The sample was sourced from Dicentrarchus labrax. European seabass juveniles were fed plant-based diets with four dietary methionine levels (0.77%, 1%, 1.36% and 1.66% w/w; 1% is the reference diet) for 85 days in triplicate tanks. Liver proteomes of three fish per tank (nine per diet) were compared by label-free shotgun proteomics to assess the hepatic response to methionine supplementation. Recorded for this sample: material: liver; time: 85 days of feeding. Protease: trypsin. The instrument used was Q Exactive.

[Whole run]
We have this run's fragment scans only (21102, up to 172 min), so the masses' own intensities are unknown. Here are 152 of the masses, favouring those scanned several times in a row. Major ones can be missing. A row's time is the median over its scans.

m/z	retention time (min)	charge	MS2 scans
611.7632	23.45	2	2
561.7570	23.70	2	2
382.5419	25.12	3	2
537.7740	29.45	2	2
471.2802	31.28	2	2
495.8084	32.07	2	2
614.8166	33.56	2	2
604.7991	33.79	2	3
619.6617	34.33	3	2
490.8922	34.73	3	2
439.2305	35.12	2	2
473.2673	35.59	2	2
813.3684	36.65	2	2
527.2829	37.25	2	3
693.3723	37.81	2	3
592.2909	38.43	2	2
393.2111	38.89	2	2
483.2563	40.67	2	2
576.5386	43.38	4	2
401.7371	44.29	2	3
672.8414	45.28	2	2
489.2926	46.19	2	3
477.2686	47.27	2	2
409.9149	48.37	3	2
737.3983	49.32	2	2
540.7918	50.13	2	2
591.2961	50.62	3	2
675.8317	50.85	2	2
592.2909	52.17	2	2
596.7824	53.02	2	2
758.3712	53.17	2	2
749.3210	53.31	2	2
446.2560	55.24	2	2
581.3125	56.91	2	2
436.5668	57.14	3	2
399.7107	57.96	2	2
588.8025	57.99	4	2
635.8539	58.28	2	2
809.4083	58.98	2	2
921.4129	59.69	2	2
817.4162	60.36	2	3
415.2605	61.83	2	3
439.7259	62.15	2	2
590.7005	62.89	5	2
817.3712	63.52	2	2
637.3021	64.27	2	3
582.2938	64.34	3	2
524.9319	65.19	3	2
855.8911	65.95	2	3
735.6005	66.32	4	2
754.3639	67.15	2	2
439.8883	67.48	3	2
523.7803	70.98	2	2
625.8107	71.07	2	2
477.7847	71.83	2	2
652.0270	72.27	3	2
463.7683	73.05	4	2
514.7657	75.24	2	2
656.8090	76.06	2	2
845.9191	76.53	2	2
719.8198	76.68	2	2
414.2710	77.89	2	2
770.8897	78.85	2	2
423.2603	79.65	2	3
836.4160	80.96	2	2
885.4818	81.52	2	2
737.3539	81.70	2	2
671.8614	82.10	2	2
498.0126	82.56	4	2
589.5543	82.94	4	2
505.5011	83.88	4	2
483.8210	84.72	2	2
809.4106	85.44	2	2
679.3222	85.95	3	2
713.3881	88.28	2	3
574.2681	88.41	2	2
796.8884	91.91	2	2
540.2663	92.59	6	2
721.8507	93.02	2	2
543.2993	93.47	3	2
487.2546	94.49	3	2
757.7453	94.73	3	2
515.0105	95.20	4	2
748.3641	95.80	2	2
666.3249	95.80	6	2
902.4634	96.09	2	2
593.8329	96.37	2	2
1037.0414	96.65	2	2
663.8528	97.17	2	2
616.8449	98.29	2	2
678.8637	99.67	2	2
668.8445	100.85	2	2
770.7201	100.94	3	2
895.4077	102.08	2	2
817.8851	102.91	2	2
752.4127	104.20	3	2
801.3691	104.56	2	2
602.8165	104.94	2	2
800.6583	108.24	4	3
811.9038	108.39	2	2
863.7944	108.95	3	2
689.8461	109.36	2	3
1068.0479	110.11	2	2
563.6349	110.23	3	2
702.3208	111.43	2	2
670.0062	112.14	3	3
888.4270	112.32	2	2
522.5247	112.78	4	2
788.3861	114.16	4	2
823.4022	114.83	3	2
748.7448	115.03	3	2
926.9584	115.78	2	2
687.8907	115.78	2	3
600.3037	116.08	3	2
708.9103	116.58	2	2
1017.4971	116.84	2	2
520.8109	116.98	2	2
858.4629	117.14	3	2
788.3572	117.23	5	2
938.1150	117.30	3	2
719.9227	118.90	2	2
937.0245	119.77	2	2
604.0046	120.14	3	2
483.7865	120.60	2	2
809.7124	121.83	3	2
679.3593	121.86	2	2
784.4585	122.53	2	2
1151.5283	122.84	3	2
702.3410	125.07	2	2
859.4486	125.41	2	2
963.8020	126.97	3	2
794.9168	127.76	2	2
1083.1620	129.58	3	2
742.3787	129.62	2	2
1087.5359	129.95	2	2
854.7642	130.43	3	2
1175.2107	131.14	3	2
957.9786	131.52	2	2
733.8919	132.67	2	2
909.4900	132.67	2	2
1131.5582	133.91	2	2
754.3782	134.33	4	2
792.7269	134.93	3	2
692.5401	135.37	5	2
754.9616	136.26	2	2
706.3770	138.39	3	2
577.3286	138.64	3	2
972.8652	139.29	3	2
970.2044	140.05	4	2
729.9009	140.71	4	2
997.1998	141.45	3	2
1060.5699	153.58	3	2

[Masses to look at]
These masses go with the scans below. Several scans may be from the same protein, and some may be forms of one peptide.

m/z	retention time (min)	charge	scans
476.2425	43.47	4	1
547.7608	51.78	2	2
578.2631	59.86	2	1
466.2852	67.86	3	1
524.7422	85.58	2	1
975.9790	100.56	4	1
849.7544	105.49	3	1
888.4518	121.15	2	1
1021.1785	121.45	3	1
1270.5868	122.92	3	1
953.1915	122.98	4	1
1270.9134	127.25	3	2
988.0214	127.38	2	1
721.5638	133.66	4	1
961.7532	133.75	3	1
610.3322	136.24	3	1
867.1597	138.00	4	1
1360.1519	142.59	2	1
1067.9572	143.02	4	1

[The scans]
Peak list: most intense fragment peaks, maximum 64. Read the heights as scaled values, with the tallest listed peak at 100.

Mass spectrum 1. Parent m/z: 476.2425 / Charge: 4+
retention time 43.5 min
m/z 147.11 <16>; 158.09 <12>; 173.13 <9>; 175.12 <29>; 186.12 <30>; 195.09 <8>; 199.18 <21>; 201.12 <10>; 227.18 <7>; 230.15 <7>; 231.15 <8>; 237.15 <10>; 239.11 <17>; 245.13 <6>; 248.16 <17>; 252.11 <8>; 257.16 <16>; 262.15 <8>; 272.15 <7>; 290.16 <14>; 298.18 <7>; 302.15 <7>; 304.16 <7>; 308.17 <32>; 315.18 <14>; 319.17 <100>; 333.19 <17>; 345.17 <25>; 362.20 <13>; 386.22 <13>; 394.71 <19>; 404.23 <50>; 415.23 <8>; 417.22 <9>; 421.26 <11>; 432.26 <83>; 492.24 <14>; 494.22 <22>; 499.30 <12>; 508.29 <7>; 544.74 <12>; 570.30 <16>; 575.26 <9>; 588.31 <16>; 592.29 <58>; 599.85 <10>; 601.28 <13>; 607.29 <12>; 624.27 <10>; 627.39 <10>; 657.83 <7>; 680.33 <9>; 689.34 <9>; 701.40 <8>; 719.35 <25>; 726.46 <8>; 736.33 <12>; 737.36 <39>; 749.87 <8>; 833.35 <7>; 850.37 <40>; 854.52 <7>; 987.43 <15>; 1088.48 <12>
Peak labels:
* 147.11 = y1
* 248.16 = y2
* 362.20 = y3
* 607.29 = y5
* 736.33 = y6
* 850.37 = y7
* 987.43 = y8
* 494.22 = y8^2
* 1088.48 = y9
* 544.74 = y9^2
* 601.28 = y10^2
* 657.83 = y11^2
* 749.87 = y13^2
* 257.16 = b3
* 404.23 = b4
* 588.31 = b6
* 701.40 = b7
* 230.15 = y2-H2O
* 345.17 = y3-NH3
* 833.35 = y7-NH3
* 386.22 = b4-H2O
* 570.30 = b6-H2O
* 298.18 = internal-PSL
* 333.19 = internal-GKF
Leading candidate: AGKFPSLLTHNENMNTK, probability 0.99
From: Ribosomal protein (rpl10a, A0A8C4GSZ2)
Likely co-fragmented peptide: ILSGTVQVKPNIR/3 at m/z 475.62, with y1 175.12, b2 227.18, y4 499.30, y5 627.39, y6 726.46, y7 854.52

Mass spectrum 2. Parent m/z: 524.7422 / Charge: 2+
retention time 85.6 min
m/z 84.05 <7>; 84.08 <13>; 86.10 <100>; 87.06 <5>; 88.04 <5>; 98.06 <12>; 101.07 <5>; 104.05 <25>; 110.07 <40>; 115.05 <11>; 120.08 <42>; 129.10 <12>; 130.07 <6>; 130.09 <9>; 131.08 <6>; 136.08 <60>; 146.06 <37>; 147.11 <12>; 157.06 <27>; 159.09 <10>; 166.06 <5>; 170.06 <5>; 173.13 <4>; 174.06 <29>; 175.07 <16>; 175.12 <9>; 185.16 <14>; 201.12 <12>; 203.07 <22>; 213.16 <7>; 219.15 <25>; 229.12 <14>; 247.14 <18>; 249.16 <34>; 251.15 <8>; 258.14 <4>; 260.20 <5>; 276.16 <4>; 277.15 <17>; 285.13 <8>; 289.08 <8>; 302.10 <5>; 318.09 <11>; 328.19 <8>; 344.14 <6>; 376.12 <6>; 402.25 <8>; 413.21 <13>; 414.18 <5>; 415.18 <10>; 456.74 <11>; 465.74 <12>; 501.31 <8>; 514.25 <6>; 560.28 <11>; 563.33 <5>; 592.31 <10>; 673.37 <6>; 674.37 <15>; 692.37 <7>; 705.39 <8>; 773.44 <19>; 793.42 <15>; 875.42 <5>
Peak labels:
* 147.11 = y1
* 276.16 = y2
* 413.21 = y3
* 560.28 = y4
* 673.37 = y5
* 875.42 = y7
* 174.06 = b1
* 289.08 = b2
* 376.12 = b3
* 129.10 = y1-H2O
* 130.09 = y1-NH3
* 258.14 = y2-H2O
* 146.06 = a1
* 414.18 = internal-FHE
* 84.05 = immonium E-H2O
* 84.08 = immonium K-NH3
* 86.10 = immonium L/I
* 88.04 = immonium D
* 104.05 = immonium M
* 110.07 = immonium H
* 120.08 = immonium F
Leading candidate: [+42.0106]-MDSIFHEK, probability 0.99
From: ubiquitinyl hydrolase 1 (A0A8C4ETE4)

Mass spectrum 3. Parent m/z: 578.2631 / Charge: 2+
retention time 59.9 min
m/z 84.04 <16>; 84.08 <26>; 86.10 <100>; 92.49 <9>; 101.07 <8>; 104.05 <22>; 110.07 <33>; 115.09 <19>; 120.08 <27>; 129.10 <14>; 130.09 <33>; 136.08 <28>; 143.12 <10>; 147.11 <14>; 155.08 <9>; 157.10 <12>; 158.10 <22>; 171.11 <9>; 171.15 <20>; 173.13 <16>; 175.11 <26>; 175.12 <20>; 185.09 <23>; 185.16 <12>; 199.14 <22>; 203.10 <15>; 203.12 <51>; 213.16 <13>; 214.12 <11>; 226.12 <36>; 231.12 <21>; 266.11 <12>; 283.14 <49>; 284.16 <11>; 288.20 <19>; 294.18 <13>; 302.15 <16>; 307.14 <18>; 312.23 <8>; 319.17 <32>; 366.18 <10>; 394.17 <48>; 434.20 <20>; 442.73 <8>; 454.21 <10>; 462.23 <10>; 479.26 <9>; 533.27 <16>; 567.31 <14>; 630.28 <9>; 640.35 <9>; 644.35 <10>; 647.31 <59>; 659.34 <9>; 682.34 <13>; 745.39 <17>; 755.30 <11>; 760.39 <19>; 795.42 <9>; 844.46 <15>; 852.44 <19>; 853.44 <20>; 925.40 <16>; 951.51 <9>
Peak labels:
* 147.11 = y1
* 307.14 = y2
* 454.21 = y3
* 755.30 = y6
* 925.40 = y8
* 231.12 = b2
* 302.15 = b3
* 129.10 = y1-H2O
* 130.09 = y1-NH3
* 203.12 = a2
* 84.08 = immonium K-NH3
* 104.05 = immonium M
* 120.08 = immonium F
Leading candidate: MVAVADDFC[+57.0215]K, probability 0.99
From: EMAP like 3 (eml3, A0A8C4H538)

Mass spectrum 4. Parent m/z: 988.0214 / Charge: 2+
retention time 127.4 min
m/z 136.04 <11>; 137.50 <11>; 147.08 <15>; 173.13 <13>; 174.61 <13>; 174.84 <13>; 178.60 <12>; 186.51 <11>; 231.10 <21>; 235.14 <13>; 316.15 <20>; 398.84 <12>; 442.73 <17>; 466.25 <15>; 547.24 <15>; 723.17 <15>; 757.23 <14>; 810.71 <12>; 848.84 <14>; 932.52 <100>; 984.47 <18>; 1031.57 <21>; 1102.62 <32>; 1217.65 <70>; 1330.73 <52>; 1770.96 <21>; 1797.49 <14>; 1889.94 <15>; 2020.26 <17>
Peak labels:
* 932.52 = y9
* 1102.62 = y11
* 1217.65 = y12
* 1330.73 = y13
* 231.10 = b2
* 316.15 = internal-SID
Leading candidate: TESIDVLDAVGSNIVVSTR, probability 0.90
From: NADH-ubiquinone oxidoreductase 75 kDa subunit, mitochondrial (A0A8C4P134)

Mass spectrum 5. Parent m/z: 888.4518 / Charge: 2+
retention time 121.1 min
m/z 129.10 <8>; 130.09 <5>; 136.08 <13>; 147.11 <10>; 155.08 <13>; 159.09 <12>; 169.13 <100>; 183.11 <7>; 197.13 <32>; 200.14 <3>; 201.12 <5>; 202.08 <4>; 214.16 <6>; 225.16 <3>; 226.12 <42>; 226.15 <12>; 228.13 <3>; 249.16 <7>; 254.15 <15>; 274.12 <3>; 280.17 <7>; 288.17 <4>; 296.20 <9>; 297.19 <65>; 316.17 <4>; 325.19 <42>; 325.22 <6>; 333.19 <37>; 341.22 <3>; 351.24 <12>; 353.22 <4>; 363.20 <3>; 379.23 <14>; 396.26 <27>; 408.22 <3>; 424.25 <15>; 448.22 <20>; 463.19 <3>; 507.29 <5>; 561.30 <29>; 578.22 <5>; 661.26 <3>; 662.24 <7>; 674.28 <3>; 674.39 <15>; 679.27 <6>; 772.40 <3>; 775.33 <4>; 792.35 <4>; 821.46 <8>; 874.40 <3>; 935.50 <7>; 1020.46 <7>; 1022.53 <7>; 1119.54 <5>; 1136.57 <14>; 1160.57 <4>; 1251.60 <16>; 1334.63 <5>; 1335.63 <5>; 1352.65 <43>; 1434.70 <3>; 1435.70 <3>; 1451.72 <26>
Peak labels: nothing assigned
Leading candidate: no reliable match

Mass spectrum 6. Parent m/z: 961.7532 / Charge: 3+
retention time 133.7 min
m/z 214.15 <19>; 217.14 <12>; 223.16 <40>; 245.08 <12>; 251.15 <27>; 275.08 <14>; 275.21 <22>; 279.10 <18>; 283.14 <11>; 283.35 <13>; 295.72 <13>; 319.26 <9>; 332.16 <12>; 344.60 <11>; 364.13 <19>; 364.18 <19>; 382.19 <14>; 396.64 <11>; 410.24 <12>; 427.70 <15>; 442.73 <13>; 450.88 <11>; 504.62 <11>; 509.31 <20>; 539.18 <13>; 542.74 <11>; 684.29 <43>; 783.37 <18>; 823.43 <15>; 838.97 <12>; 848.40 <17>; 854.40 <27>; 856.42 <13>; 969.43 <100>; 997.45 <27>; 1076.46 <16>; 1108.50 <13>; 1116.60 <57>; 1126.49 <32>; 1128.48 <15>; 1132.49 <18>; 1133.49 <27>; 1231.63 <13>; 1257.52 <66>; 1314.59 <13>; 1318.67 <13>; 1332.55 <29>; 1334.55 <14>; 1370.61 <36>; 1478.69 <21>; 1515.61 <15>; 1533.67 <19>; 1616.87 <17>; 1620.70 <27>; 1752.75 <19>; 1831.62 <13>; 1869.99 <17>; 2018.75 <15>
Peak labels:
* 275.21 = y2
* 509.31 = y4
* 997.45 = y8
* 1126.49 = y9
* 1257.52 = y10
* 1370.61 = y11
* 1533.67 = y12
* 1620.70 = y13
* 251.15 = b2
* 382.19 = b3
* 684.29 = b6
* 783.37 = b7
* 854.40 = b8
* 427.70 = b8^2
* 969.43 = b9
* 1132.49 = b10
* 1108.50 = y9-H2O
* 364.18 = b3-H2O
* 1332.55 = b12-H2O
* 223.16 = a2
* 245.08 = internal-ED
* 279.10 = internal-DY
Leading candidate: HIMGMNVADYMSYLMEEDEDAYKK, probability 0.99
From: Large ribosomal subunit protein uL18 (rpl5a, A0A8P4GJP3)

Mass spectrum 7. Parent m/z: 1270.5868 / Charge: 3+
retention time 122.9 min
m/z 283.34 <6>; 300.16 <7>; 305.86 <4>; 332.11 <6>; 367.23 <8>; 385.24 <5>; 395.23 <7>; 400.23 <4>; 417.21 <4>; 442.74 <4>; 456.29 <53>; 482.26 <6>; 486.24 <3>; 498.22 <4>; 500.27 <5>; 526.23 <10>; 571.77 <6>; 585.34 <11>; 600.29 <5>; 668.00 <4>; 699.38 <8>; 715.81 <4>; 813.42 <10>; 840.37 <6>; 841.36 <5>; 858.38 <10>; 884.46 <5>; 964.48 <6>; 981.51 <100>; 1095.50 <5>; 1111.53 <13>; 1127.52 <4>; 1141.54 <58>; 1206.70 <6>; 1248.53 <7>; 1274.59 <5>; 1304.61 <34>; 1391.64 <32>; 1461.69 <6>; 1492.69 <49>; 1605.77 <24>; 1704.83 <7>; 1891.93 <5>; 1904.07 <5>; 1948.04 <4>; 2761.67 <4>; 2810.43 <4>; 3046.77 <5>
Peak labels:
* 456.29 = y4
* 585.34 = y5
* 699.38 = y6
* 813.42 = y7
* 884.46 = y8
* 981.51 = y9
* 1141.54 = y10
* 1304.61 = y11
* 1391.64 = y12
* 1492.69 = y13
* 1605.77 = y14
* 1704.83 = y15
* 300.16 = b3
* 500.27 = b5
* 858.38 = b8
* 1111.53 = b11
* 1274.59 = b12
* 964.48 = y9-NH3
* 395.23 = b4-H2O
* 482.26 = b5-H2O
* 840.37 = b8-H2O
* 841.36 = b8-NH3
* 332.11 = internal-SED
* 417.21 = internal-PGVY
* 526.23 = internal-PANNE
Leading candidate: ELGLSEDNPGVYNGSWGGSGEVITSYC[+57.0215]PANNEPIAR, probability 0.90
From: Alpha-aminoadipic semialdehyde dehydrogenase (aldh7a1, A0A8P4GDB5)

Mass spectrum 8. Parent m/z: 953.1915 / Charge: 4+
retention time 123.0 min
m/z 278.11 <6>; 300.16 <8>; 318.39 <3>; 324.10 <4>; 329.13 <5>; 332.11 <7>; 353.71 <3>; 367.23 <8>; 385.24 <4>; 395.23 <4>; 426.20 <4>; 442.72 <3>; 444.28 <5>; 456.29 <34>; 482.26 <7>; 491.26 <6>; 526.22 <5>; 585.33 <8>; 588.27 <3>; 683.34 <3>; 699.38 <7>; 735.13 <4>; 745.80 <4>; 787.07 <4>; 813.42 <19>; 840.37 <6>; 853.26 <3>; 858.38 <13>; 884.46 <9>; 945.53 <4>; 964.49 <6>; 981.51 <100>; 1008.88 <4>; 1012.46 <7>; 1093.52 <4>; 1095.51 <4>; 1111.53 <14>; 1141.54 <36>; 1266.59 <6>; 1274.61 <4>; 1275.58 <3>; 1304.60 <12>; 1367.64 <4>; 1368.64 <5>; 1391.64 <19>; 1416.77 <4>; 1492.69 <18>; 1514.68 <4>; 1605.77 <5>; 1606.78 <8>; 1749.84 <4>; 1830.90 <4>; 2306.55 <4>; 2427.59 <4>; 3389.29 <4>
The same neutral mass as scan 7, in a different charge state and at about the same time. The peaks in common include that scan's y7, y8, y9, y10, y11, y12, y13 and y14.
Peak labels:
* 456.29 = y4
* 585.33 = y5
* 699.38 = y6
* 813.42 = y7
* 884.46 = y8
* 981.51 = y9
* 491.26 = y9^2
* 1141.54 = y10
* 1304.60 = y11
* 1391.64 = y12
* 1492.69 = y13
* 1605.77 = y14
* 300.16 = b3
* 858.38 = b8
* 1012.46 = b10
* 1111.53 = b11
* 1274.61 = b12
* 964.49 = y9-NH3
* 395.23 = b4-H2O
* 482.26 = b5-H2O
* 840.37 = b8-H2O
* 1093.52 = b11-H2O
* 1514.68 = b15-H2O
* 278.11 = internal-YN
* 324.10 = internal-YC[+57.0215]
* 329.13 = internal-C[+57.0215]PA
* 332.11 = internal-SED
* 588.27 = internal-PGVYNG
* 1606.78 = y14 M+1
Leading candidate: ELGLSEDNPGVYNGSWGGSGEVITSYC[+57.0215]PANNEPIAR, probability 0.90
From: Alpha-aminoadipic semialdehyde dehydrogenase (aldh7a1, A0A8P4GDB5)

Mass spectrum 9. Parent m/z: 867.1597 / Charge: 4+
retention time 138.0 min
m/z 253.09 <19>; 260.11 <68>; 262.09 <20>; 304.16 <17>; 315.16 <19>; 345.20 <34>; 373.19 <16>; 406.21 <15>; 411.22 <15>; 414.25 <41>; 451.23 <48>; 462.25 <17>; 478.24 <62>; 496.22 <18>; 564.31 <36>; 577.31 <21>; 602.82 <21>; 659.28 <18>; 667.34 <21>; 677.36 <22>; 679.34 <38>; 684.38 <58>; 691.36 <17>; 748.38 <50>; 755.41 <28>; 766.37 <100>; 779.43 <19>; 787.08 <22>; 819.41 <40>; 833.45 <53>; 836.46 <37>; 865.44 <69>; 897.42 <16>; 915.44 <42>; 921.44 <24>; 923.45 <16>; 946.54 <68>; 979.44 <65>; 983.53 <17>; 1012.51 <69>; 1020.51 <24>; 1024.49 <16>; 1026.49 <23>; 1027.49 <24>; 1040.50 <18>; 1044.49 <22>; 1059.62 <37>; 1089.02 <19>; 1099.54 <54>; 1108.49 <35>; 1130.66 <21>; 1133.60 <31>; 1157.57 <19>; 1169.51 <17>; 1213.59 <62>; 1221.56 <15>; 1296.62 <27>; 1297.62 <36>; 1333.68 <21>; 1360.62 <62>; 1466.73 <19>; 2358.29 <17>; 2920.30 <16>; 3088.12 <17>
Peak labels: nothing assigned
Leading candidate: no reliable match

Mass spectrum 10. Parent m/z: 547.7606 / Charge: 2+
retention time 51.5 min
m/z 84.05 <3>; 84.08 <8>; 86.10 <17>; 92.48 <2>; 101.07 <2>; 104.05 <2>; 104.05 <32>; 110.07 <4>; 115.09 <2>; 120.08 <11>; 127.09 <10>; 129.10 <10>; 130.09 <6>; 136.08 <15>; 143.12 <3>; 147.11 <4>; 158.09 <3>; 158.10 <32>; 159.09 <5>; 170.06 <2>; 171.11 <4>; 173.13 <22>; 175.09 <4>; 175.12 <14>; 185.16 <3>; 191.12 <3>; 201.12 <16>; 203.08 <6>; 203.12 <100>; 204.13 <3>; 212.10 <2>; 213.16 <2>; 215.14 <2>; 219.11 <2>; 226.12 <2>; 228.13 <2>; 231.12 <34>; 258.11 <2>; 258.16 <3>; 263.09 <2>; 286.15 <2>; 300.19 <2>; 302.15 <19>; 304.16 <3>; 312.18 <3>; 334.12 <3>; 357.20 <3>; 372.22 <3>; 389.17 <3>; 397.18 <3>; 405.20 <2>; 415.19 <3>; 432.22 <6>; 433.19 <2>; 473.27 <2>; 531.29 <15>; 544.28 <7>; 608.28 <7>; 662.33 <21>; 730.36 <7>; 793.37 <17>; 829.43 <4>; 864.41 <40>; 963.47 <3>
Peak labels:
* 175.12 = y1
* 304.16 = y2
* 432.22 = y3
* 531.29 = y4
* 662.33 = y5
* 793.37 = y6
* 864.41 = y7
* 963.47 = y8
* 231.12 = b2
* 302.15 = b3
* 433.19 = b4
* 158.09 = y1-NH3
* 286.15 = y2-H2O
* 415.19 = y3-NH3
* 203.12 = a2
* 405.20 = a4
* 143.12 = internal-VA-CO
* 171.11 = internal-VA
* 175.09 = internal-AM-CO
* 203.08 = internal-AM
* 228.13 = internal-VQ
* 258.11 = internal-QE
* 263.09 = internal-MM
* 334.12 = internal-AMM
* 84.05 = immonium E-H2O
* 101.07 = immonium Q
* 104.05 = immonium M
Leading candidate: MVAMMVQER, probability 0.99
From: Alpha-aminoadipic semialdehyde dehydrogenase (aldh7a1, A0A8P4GDB5)

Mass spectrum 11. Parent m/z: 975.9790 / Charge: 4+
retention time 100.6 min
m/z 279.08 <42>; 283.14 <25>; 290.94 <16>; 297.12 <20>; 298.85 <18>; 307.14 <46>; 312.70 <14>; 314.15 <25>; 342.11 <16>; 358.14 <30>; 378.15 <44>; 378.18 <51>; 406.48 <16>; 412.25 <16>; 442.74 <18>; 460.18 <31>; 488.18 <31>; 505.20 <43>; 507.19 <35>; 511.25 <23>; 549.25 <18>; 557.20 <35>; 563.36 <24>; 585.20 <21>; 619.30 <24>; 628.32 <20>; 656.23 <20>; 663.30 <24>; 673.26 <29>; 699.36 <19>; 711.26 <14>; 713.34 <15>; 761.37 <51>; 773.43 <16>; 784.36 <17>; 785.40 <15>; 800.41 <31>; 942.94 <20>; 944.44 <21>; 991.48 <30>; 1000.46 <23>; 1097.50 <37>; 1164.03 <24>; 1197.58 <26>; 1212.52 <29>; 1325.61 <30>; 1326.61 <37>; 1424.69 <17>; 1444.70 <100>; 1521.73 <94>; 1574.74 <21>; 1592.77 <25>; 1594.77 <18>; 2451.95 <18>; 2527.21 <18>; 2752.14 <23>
Peak labels: nothing assigned
Leading candidate: no peptide assigned

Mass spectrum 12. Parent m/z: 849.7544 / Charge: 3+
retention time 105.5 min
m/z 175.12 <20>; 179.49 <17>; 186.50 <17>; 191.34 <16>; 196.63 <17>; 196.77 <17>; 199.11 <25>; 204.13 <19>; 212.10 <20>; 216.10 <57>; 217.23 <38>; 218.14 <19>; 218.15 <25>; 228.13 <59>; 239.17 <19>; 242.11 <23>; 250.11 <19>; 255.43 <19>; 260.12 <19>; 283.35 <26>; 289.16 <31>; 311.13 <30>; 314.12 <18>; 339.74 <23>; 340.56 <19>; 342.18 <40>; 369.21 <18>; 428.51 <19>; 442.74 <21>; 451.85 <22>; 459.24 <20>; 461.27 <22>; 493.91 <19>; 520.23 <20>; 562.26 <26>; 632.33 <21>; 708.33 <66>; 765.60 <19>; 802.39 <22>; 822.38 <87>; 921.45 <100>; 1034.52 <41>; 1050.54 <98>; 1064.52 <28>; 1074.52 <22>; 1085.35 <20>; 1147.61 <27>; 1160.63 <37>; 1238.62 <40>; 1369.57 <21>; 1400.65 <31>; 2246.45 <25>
Peak labels:
* 461.27 = y5
* 708.33 = y7
* 822.38 = y8
* 921.45 = y9
* 1034.52 = y10
* 1147.61 = y11
* 228.13 = b2
* 342.18 = b3
* 1400.65 = b12
Leading candidate: INNLQEVSHSYDIIVNC[+57.0215]SGLGSK, probability 0.90
From: D-aspartate oxidase (ddo, A0A8P4K922)

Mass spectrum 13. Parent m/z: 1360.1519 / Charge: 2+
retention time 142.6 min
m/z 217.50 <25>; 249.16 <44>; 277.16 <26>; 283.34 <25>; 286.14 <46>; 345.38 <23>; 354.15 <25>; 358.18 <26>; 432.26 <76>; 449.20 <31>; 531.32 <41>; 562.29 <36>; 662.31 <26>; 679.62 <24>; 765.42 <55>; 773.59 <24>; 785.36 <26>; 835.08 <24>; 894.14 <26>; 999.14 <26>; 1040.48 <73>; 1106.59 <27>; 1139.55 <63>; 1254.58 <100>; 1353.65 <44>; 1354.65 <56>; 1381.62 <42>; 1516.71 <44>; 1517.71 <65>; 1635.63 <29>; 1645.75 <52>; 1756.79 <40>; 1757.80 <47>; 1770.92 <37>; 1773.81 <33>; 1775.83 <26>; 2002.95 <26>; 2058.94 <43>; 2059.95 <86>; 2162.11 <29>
Peak labels:
* 432.26 = y4
* 531.32 = y5
* 765.42 = y7
* 1040.48 = y9
* 1139.55 = y10
* 1254.58 = y11
* 1353.65 = y12
* 1516.71 = y13
* 1645.75 = y14
* 1773.81 = y15
* 2058.94 = y18
* 277.16 = b2
* 562.29 = b5
* 1756.79 = y15-NH3
* 249.16 = a2
* 286.14 = internal-VEG
* 449.20 = internal-YVEG
* 1354.65 = y12 M+1
* 1517.71 = y13 M+1
* 1757.80 = y15-NH3 M+1
* 2059.95 = y18 M+1
Leading candidate: IYVEGVGEVQEYVDVC[+57.0215]DYAVGLSR, probability 0.99
From: Alpha-aminoadipic semialdehyde dehydrogenase (aldh7a1, A0A8P4GDB5)

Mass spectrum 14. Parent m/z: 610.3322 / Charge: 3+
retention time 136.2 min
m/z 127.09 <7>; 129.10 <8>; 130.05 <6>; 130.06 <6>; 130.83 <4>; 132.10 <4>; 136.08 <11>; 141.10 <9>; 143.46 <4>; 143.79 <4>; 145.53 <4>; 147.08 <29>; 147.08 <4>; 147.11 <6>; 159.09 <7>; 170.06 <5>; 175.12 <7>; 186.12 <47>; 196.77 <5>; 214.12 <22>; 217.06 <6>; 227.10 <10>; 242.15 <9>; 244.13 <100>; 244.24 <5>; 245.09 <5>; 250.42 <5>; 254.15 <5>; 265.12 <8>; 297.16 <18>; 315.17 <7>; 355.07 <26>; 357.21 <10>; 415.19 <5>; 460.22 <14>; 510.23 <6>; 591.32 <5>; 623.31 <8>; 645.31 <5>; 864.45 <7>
Peak labels:
* 147.08 = y1
* 244.13 = y2
* 357.21 = y3
* 214.12 = b2
* 315.17 = b3
* 591.32 = b5
* 130.05 = y1-NH3
* 227.10 = y2-NH3
* 297.16 = b3-H2O
* 460.22 = b4-H2O
* 186.12 = a2
* 242.15 = internal-LQ
* 265.12 = internal-TY
* 136.08 = immonium Y
Leading candidate: NVTYLPSGQGTLLQLPQ, probability 0.90
From: Prohibitin (A0A8P4G4F4)

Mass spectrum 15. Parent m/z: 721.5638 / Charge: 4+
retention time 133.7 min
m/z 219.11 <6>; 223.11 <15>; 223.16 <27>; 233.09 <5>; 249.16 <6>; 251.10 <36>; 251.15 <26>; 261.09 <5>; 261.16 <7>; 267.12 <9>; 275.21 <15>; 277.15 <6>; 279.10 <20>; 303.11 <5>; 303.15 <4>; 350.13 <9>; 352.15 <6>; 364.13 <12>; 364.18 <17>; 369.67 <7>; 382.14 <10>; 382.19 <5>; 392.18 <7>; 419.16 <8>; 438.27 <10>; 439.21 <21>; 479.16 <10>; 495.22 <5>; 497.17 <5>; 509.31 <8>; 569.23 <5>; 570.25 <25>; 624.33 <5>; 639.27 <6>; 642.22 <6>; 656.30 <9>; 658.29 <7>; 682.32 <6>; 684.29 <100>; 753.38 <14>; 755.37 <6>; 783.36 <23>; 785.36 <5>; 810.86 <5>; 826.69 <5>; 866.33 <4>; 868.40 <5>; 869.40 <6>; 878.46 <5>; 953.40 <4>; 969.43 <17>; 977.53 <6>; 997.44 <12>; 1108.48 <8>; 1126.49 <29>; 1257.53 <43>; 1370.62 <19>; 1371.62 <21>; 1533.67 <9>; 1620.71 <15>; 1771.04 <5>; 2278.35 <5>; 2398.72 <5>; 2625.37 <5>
The same neutral mass as scan 6, at another charge and at about the same time. The peaks in common include scan 6's y2, y4, y8, y9, y10, y11, y12 and y13.
Peak labels:
* 275.21 = y2
* 438.27 = y3
* 509.31 = y4
* 624.33 = y5
* 753.38 = y6
* 868.40 = y7
* 997.44 = y8
* 1126.49 = y9
* 1257.53 = y10
* 1370.62 = y11
* 1533.67 = y12
* 1620.71 = y13
* 810.86 = y13^2
* 251.15 = b2
* 382.19 = b3
* 439.21 = b4
* 570.25 = b5
* 684.29 = b6
* 783.36 = b7
* 392.18 = b7^2
* 969.43 = b9
* 1108.48 = y9-H2O
* 364.18 = b3-H2O
* 223.16 = a2
* 656.30 = a6
* 755.37 = a7
* 223.11 = internal-SY-CO
* 233.09 = internal-ME-CO
* 249.16 = internal-YL-CO
* 251.10 = internal-SY
* 261.09 = internal-ME
* 277.15 = internal-YL
* 279.10 = internal-DY
* 303.11 = internal-GMN
* 350.13 = internal-ADY
* 364.13 = internal-YMS-H2O
* 382.14 = internal-YMS
* 495.22 = internal-MSYL
* 497.17 = internal-DYMS
* 1371.62 = y11 M+1
Leading candidate: HIMGMNVADYMSYLMEEDEDAYKK, probability 0.99
From: Large ribosomal subunit protein uL18 (rpl5a, A0A8P4GJP3)

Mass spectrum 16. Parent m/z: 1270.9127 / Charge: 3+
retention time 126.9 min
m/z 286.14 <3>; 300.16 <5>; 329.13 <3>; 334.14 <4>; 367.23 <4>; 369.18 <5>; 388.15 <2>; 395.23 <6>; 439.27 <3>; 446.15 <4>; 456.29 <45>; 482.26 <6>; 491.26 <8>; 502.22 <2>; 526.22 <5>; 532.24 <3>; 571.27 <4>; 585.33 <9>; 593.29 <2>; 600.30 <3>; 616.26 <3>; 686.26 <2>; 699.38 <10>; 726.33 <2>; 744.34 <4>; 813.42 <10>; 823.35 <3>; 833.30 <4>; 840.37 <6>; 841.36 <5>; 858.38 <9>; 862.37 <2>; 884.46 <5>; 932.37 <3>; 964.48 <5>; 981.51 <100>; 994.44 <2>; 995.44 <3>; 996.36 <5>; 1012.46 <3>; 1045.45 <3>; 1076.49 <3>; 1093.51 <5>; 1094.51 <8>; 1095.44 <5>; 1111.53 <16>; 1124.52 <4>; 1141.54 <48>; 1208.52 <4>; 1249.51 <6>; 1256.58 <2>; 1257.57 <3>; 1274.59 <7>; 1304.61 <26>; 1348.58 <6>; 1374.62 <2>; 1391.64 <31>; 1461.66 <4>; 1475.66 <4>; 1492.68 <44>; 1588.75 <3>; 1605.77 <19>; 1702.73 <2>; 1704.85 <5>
Relative to scan 7, this peptide measures about 0.98 Da heavier. Recurring here: scan 7's y8, y9, y10, y11, y12, y13, y14 and y15.
Peak labels:
* 456.29 = y4
* 585.33 = y5
* 699.38 = y6
* 813.42 = y7
* 884.46 = y8
* 981.51 = y9
* 491.26 = y9^2
* 1141.54 = y10
* 571.27 = y10^2
* 1304.61 = y11
* 1391.64 = y12
* 1492.68 = y13
* 1605.77 = y14
* 1704.85 = y15
* 300.16 = b3
* 744.34 = b7
* 858.38 = b8
* 1012.46 = b10
* 1111.53 = b11
* 1274.59 = b12
* 439.27 = y4-NH3
* 964.48 = y9-NH3
* 1124.52 = y10-NH3
* 1374.62 = y12-NH3
* 1475.66 = y13-NH3
* 1588.75 = y14-NH3
* 395.23 = b4-H2O
* 482.26 = b5-H2O
* 726.33 = b7-H2O
* 840.37 = b8-H2O
* 841.36 = b8-NH3
* 994.44 = b10-H2O
* 1093.51 = b11-H2O
* 1094.51 = b11-NH3
* 1256.58 = b12-H2O
* 1257.57 = b12-NH3
* 1702.73 = b16-NH3
* 286.14 = internal-GEV
* 329.13 = internal-C[+57.0215]PA
* 446.15 = internal-SEDN
* 526.22 = internal-PANNE
* 532.24 = internal-PGVYN[+0.9840]
* 995.44 = b10-H2O M+1
Leading candidate: ELGLSEDNPGVYN[+0.9840]GSWGGSGEVITSYC[+57.0215]PANNEPIAR, probability 0.80
From: Alpha-aminoadipic semialdehyde dehydrogenase (aldh7a1, A0A8P4GDB5), if the peptide is right

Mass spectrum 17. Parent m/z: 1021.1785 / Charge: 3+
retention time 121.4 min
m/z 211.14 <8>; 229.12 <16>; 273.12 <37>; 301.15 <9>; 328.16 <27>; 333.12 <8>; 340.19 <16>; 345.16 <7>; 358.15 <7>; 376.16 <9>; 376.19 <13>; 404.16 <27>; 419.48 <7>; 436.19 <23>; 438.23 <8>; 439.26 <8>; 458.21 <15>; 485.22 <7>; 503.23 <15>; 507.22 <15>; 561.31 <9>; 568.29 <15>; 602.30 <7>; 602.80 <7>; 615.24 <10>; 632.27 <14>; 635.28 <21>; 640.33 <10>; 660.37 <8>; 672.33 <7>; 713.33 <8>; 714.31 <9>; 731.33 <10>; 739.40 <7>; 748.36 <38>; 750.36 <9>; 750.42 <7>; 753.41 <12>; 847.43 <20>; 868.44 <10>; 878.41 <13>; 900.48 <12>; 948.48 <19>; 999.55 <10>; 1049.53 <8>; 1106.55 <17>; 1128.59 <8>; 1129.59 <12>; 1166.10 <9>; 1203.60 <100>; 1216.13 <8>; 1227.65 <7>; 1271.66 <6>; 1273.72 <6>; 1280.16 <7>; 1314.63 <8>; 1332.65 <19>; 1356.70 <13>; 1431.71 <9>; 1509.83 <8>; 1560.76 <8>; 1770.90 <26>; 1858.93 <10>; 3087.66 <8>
Peak labels:
* 436.19 = y3
* 507.22 = y4
* 635.28 = y5
* 748.36 = y6
* 847.43 = y7
* 948.48 = y8
* 1049.53 = y9
* 1106.55 = y10
* 1203.60 = y11
* 602.30 = y11^2
* 1332.65 = y12
* 1431.71 = y13
* 1560.76 = y14
* 1770.90 = y16
* 1166.10 = y21^2
* 1280.16 = y23^2
* 273.12 = b3
* 404.16 = b4
* 503.23 = b5
* 632.27 = b6
* 731.33 = b7
* 878.41 = b8
* 1858.93 = b17
* 1314.63 = y12-H2O
* 485.22 = b5-H2O
* 615.24 = b6-NH3
* 713.33 = b7-H2O
* 714.31 = b7-NH3
* 376.16 = a4
* 211.14 = internal-PL
* 229.12 = internal-VE
* 301.15 = internal-DGK
* 333.12 = internal-SNM
* 340.19 = internal-PLE
* 345.16 = internal-NMV
* 376.19 = internal-EVF
* 439.26 = internal-PLEV
* 568.29 = internal-PLEVE
* 602.80 = y11^2 M+1
Leading candidate: ASNMVEVFIDGKPLEVEPGTTVLQAC[+57.0215]EK, probability 0.99
From: NADH-ubiquinone oxidoreductase 75 kDa subunit, mitochondrial (A0A8C4P134)

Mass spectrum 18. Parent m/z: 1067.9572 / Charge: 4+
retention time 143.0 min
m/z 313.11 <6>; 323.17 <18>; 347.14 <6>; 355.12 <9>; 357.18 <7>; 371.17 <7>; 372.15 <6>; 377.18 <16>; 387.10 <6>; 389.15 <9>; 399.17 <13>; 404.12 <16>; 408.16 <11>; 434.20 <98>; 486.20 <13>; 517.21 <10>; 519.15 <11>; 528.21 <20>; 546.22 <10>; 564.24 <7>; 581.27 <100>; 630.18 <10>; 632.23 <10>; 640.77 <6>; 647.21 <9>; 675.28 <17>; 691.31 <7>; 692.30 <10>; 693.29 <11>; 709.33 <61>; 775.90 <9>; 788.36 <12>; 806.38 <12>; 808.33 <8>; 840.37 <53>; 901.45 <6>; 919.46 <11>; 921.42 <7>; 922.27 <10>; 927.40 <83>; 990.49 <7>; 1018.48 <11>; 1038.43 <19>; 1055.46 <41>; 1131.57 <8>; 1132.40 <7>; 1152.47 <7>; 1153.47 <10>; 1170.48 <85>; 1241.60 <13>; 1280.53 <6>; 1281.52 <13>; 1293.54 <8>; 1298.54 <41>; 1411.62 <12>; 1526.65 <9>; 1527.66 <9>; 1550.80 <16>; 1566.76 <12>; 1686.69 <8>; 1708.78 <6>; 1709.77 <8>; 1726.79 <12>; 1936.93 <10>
Peak labels:
* 377.18 = y3
* 434.20 = y4
* 581.27 = y5
* 709.33 = y6
* 840.37 = y7
* 927.40 = y8
* 1055.46 = y9
* 1170.48 = y10
* 1298.54 = y11
* 1411.62 = y12
* 1526.65 = y13
* 1686.69 = y14
* 546.22 = b5
* 693.29 = b6
* 806.38 = b7
* 919.46 = b8
* 990.49 = b9
* 1241.60 = b11
* 1566.76 = b14
* 1726.79 = b15
* 1936.93 = b17
* 564.24 = y5-NH3
* 691.31 = y6-H2O
* 692.30 = y6-NH3
* 1038.43 = y9-NH3
* 1152.47 = y10-H2O
* 1153.47 = y10-NH3
* 1280.53 = y11-H2O
* 1281.52 = y11-NH3
* 640.77 = y11-H2O^2
* 399.17 = b4-H2O
* 528.21 = b5-H2O
* 675.28 = b6-H2O
* 788.36 = b7-H2O
* 901.45 = b8-H2O
* 1708.78 = b15-H2O
* 1709.77 = b15-NH3
* 347.14 = internal-QSM
* 357.18 = internal-DLQ
* 371.17 = internal-C[+57.0215]PI
* 372.15 = internal-QDQ
* 389.15 = internal-LDC[+57.0215]
* 404.12 = internal-C[+57.0215]DQ
* 408.16 = internal-MEF
* 486.20 = internal-PLDC[+57.0215]
* 517.21 = internal-IC[+57.0215]DQ
* 1527.66 = y13 M+1
Leading candidate: EGVMEFLLANHPLDC[+57.0215]PIC[+57.0215]DQGGEC[+57.0215]DLQDQSMQFGSDR, probability 0.99
From: NADH-ubiquinone oxidoreductase 75 kDa subunit, mitochondrial (A0A8C4P134)

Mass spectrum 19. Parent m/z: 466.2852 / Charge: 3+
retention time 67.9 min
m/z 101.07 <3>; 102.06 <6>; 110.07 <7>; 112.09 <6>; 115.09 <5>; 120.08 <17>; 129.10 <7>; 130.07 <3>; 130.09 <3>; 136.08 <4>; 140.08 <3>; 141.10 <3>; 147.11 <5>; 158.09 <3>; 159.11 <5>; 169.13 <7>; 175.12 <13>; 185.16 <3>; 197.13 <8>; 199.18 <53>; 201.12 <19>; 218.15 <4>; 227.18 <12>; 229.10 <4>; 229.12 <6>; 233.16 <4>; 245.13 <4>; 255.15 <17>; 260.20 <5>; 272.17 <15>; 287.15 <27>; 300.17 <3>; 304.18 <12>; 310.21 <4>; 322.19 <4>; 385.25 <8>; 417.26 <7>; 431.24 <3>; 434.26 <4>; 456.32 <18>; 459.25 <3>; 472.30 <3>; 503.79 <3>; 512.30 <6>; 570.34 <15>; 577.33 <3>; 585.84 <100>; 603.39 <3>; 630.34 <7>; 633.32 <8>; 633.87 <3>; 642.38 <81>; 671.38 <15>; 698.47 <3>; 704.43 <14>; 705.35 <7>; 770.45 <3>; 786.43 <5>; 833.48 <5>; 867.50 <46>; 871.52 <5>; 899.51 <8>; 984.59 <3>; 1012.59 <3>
Peak labels:
* 175.12 = y1
* 272.17 = y2
* 385.25 = y3
* 570.34 = y5
* 671.38 = y6
* 770.45 = y7
* 867.50 = y8
* 434.26 = y8^2
* 512.30 = y9^2
* 585.84 = y10^2
* 642.38 = y11^2
* 227.18 = b2
* 1012.59 = b9
* 158.09 = y1-NH3
* 255.15 = y2-NH3
* 503.79 = y9-NH3^2
* 577.33 = y10-NH3^2
* 633.87 = y11-NH3^2
* 199.18 = a2
* 984.59 = a9
* 169.13 = internal-PV-CO
* 197.13 = internal-PV
* 201.12 = internal-VT
* 304.18 = internal-FR
* 417.26 = internal-LFR
* 101.07 = immonium Q
* 112.09 = immonium R-NH3
* 120.08 = immonium F
Leading candidate: ILFRPVTGQLPR, probability 0.99
From: Prohibitin (A0A8P4G4F4)
Likely co-fragmented peptide: VETFPVLK/2 at m/z 466.78, with y1 147.11, b2 229.12, y2 260.20, y4 456.32, y5 603.39, y6 704.43, y7 833.48

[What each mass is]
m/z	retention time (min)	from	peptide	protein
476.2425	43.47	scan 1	AGKFPSLLTHNENMNTK	rpl10a
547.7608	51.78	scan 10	MVAMMVQER	aldh7a1
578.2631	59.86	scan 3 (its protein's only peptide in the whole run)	MVAVADDFC[+57.0215]K	eml3 (rests on one peptide)
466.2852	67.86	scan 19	ILFRPVTGQLPR	Prohibitin (A0A8P4G4F4)
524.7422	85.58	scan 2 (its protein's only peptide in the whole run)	[+42.0106]-MDSIFHEK	ubiquitinyl hydrolase 1 (A0A8C4ETE4) (rests on one peptide)
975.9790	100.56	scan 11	unknown	-
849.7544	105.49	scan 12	INNLQEVSHSYDIIVNC[+57.0215]SGLGSK	ddo
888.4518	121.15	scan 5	unknown	-
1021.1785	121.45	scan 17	ASNMVEVFIDGKPLEVEPGTTVLQAC[+57.0215]EK	NADH-ubiquinone oxidoreductase 75 kDa subunit, mitochondrial (A0A8C4P134)
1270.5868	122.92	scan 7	ELGLSEDNPGVYNGSWGGSGEVITSYC[+57.0215]PANNEPIAR	aldh7a1
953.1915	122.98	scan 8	ELGLSEDNPGVYNGSWGGSGEVITSYC[+57.0215]PANNEPIAR	aldh7a1
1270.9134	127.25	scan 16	ELGLSEDNPGVYN[+0.9840]GSWGGSGEVITSYC[+57.0215]PANNEPIAR (uncertain)	aldh7a1, if the peptide is right
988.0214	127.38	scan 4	TESIDVLDAVGSNIVVSTR	NADH-ubiquinone oxidoreductase 75 kDa subunit, mitochondrial (A0A8C4P134)
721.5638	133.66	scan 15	HIMGMNVADYMSYLMEEDEDAYKK	rpl5a
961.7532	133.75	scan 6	HIMGMNVADYMSYLMEEDEDAYKK	rpl5a
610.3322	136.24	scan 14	NVTYLPSGQGTLLQLPQ	Prohibitin (A0A8P4G4F4)
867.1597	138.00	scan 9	unknown	-
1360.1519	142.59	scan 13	IYVEGVGEVQEYVDVC[+57.0215]DYAVGLSR	aldh7a1
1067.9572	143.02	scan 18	EGVMEFLLANHPLDC[+57.0215]PIC[+57.0215]DQGGEC[+57.0215]DLQDQSMQFGSDR	NADH-ubiquinone oxidoreductase 75 kDa subunit, mitochondrial (A0A8C4P134)

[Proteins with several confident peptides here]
- Scans 4, 17 and 18: 3 peptides of NADH-ubiquinone oxidoreductase 75 kDa subunit, mitochondrial (A0A8C4P134). These scans cover residues 32-59, 131-167 and 265-283 of its 745 residues.
- Scans 7, 8, 10 and 13: 3 peptides of Alpha-aminoadipic semialdehyde dehydrogenase (aldh7a1, A0A8P4GDB5). These scans cover residues 47-82, 142-165 and 284-292 of its 542 residues. Scan 16 may belong here too.
- Scans 14 and 19: 2 peptides of Prohibitin (A0A8P4G4F4). These scans cover residues 93-104 and 255-271 of its 271 residues.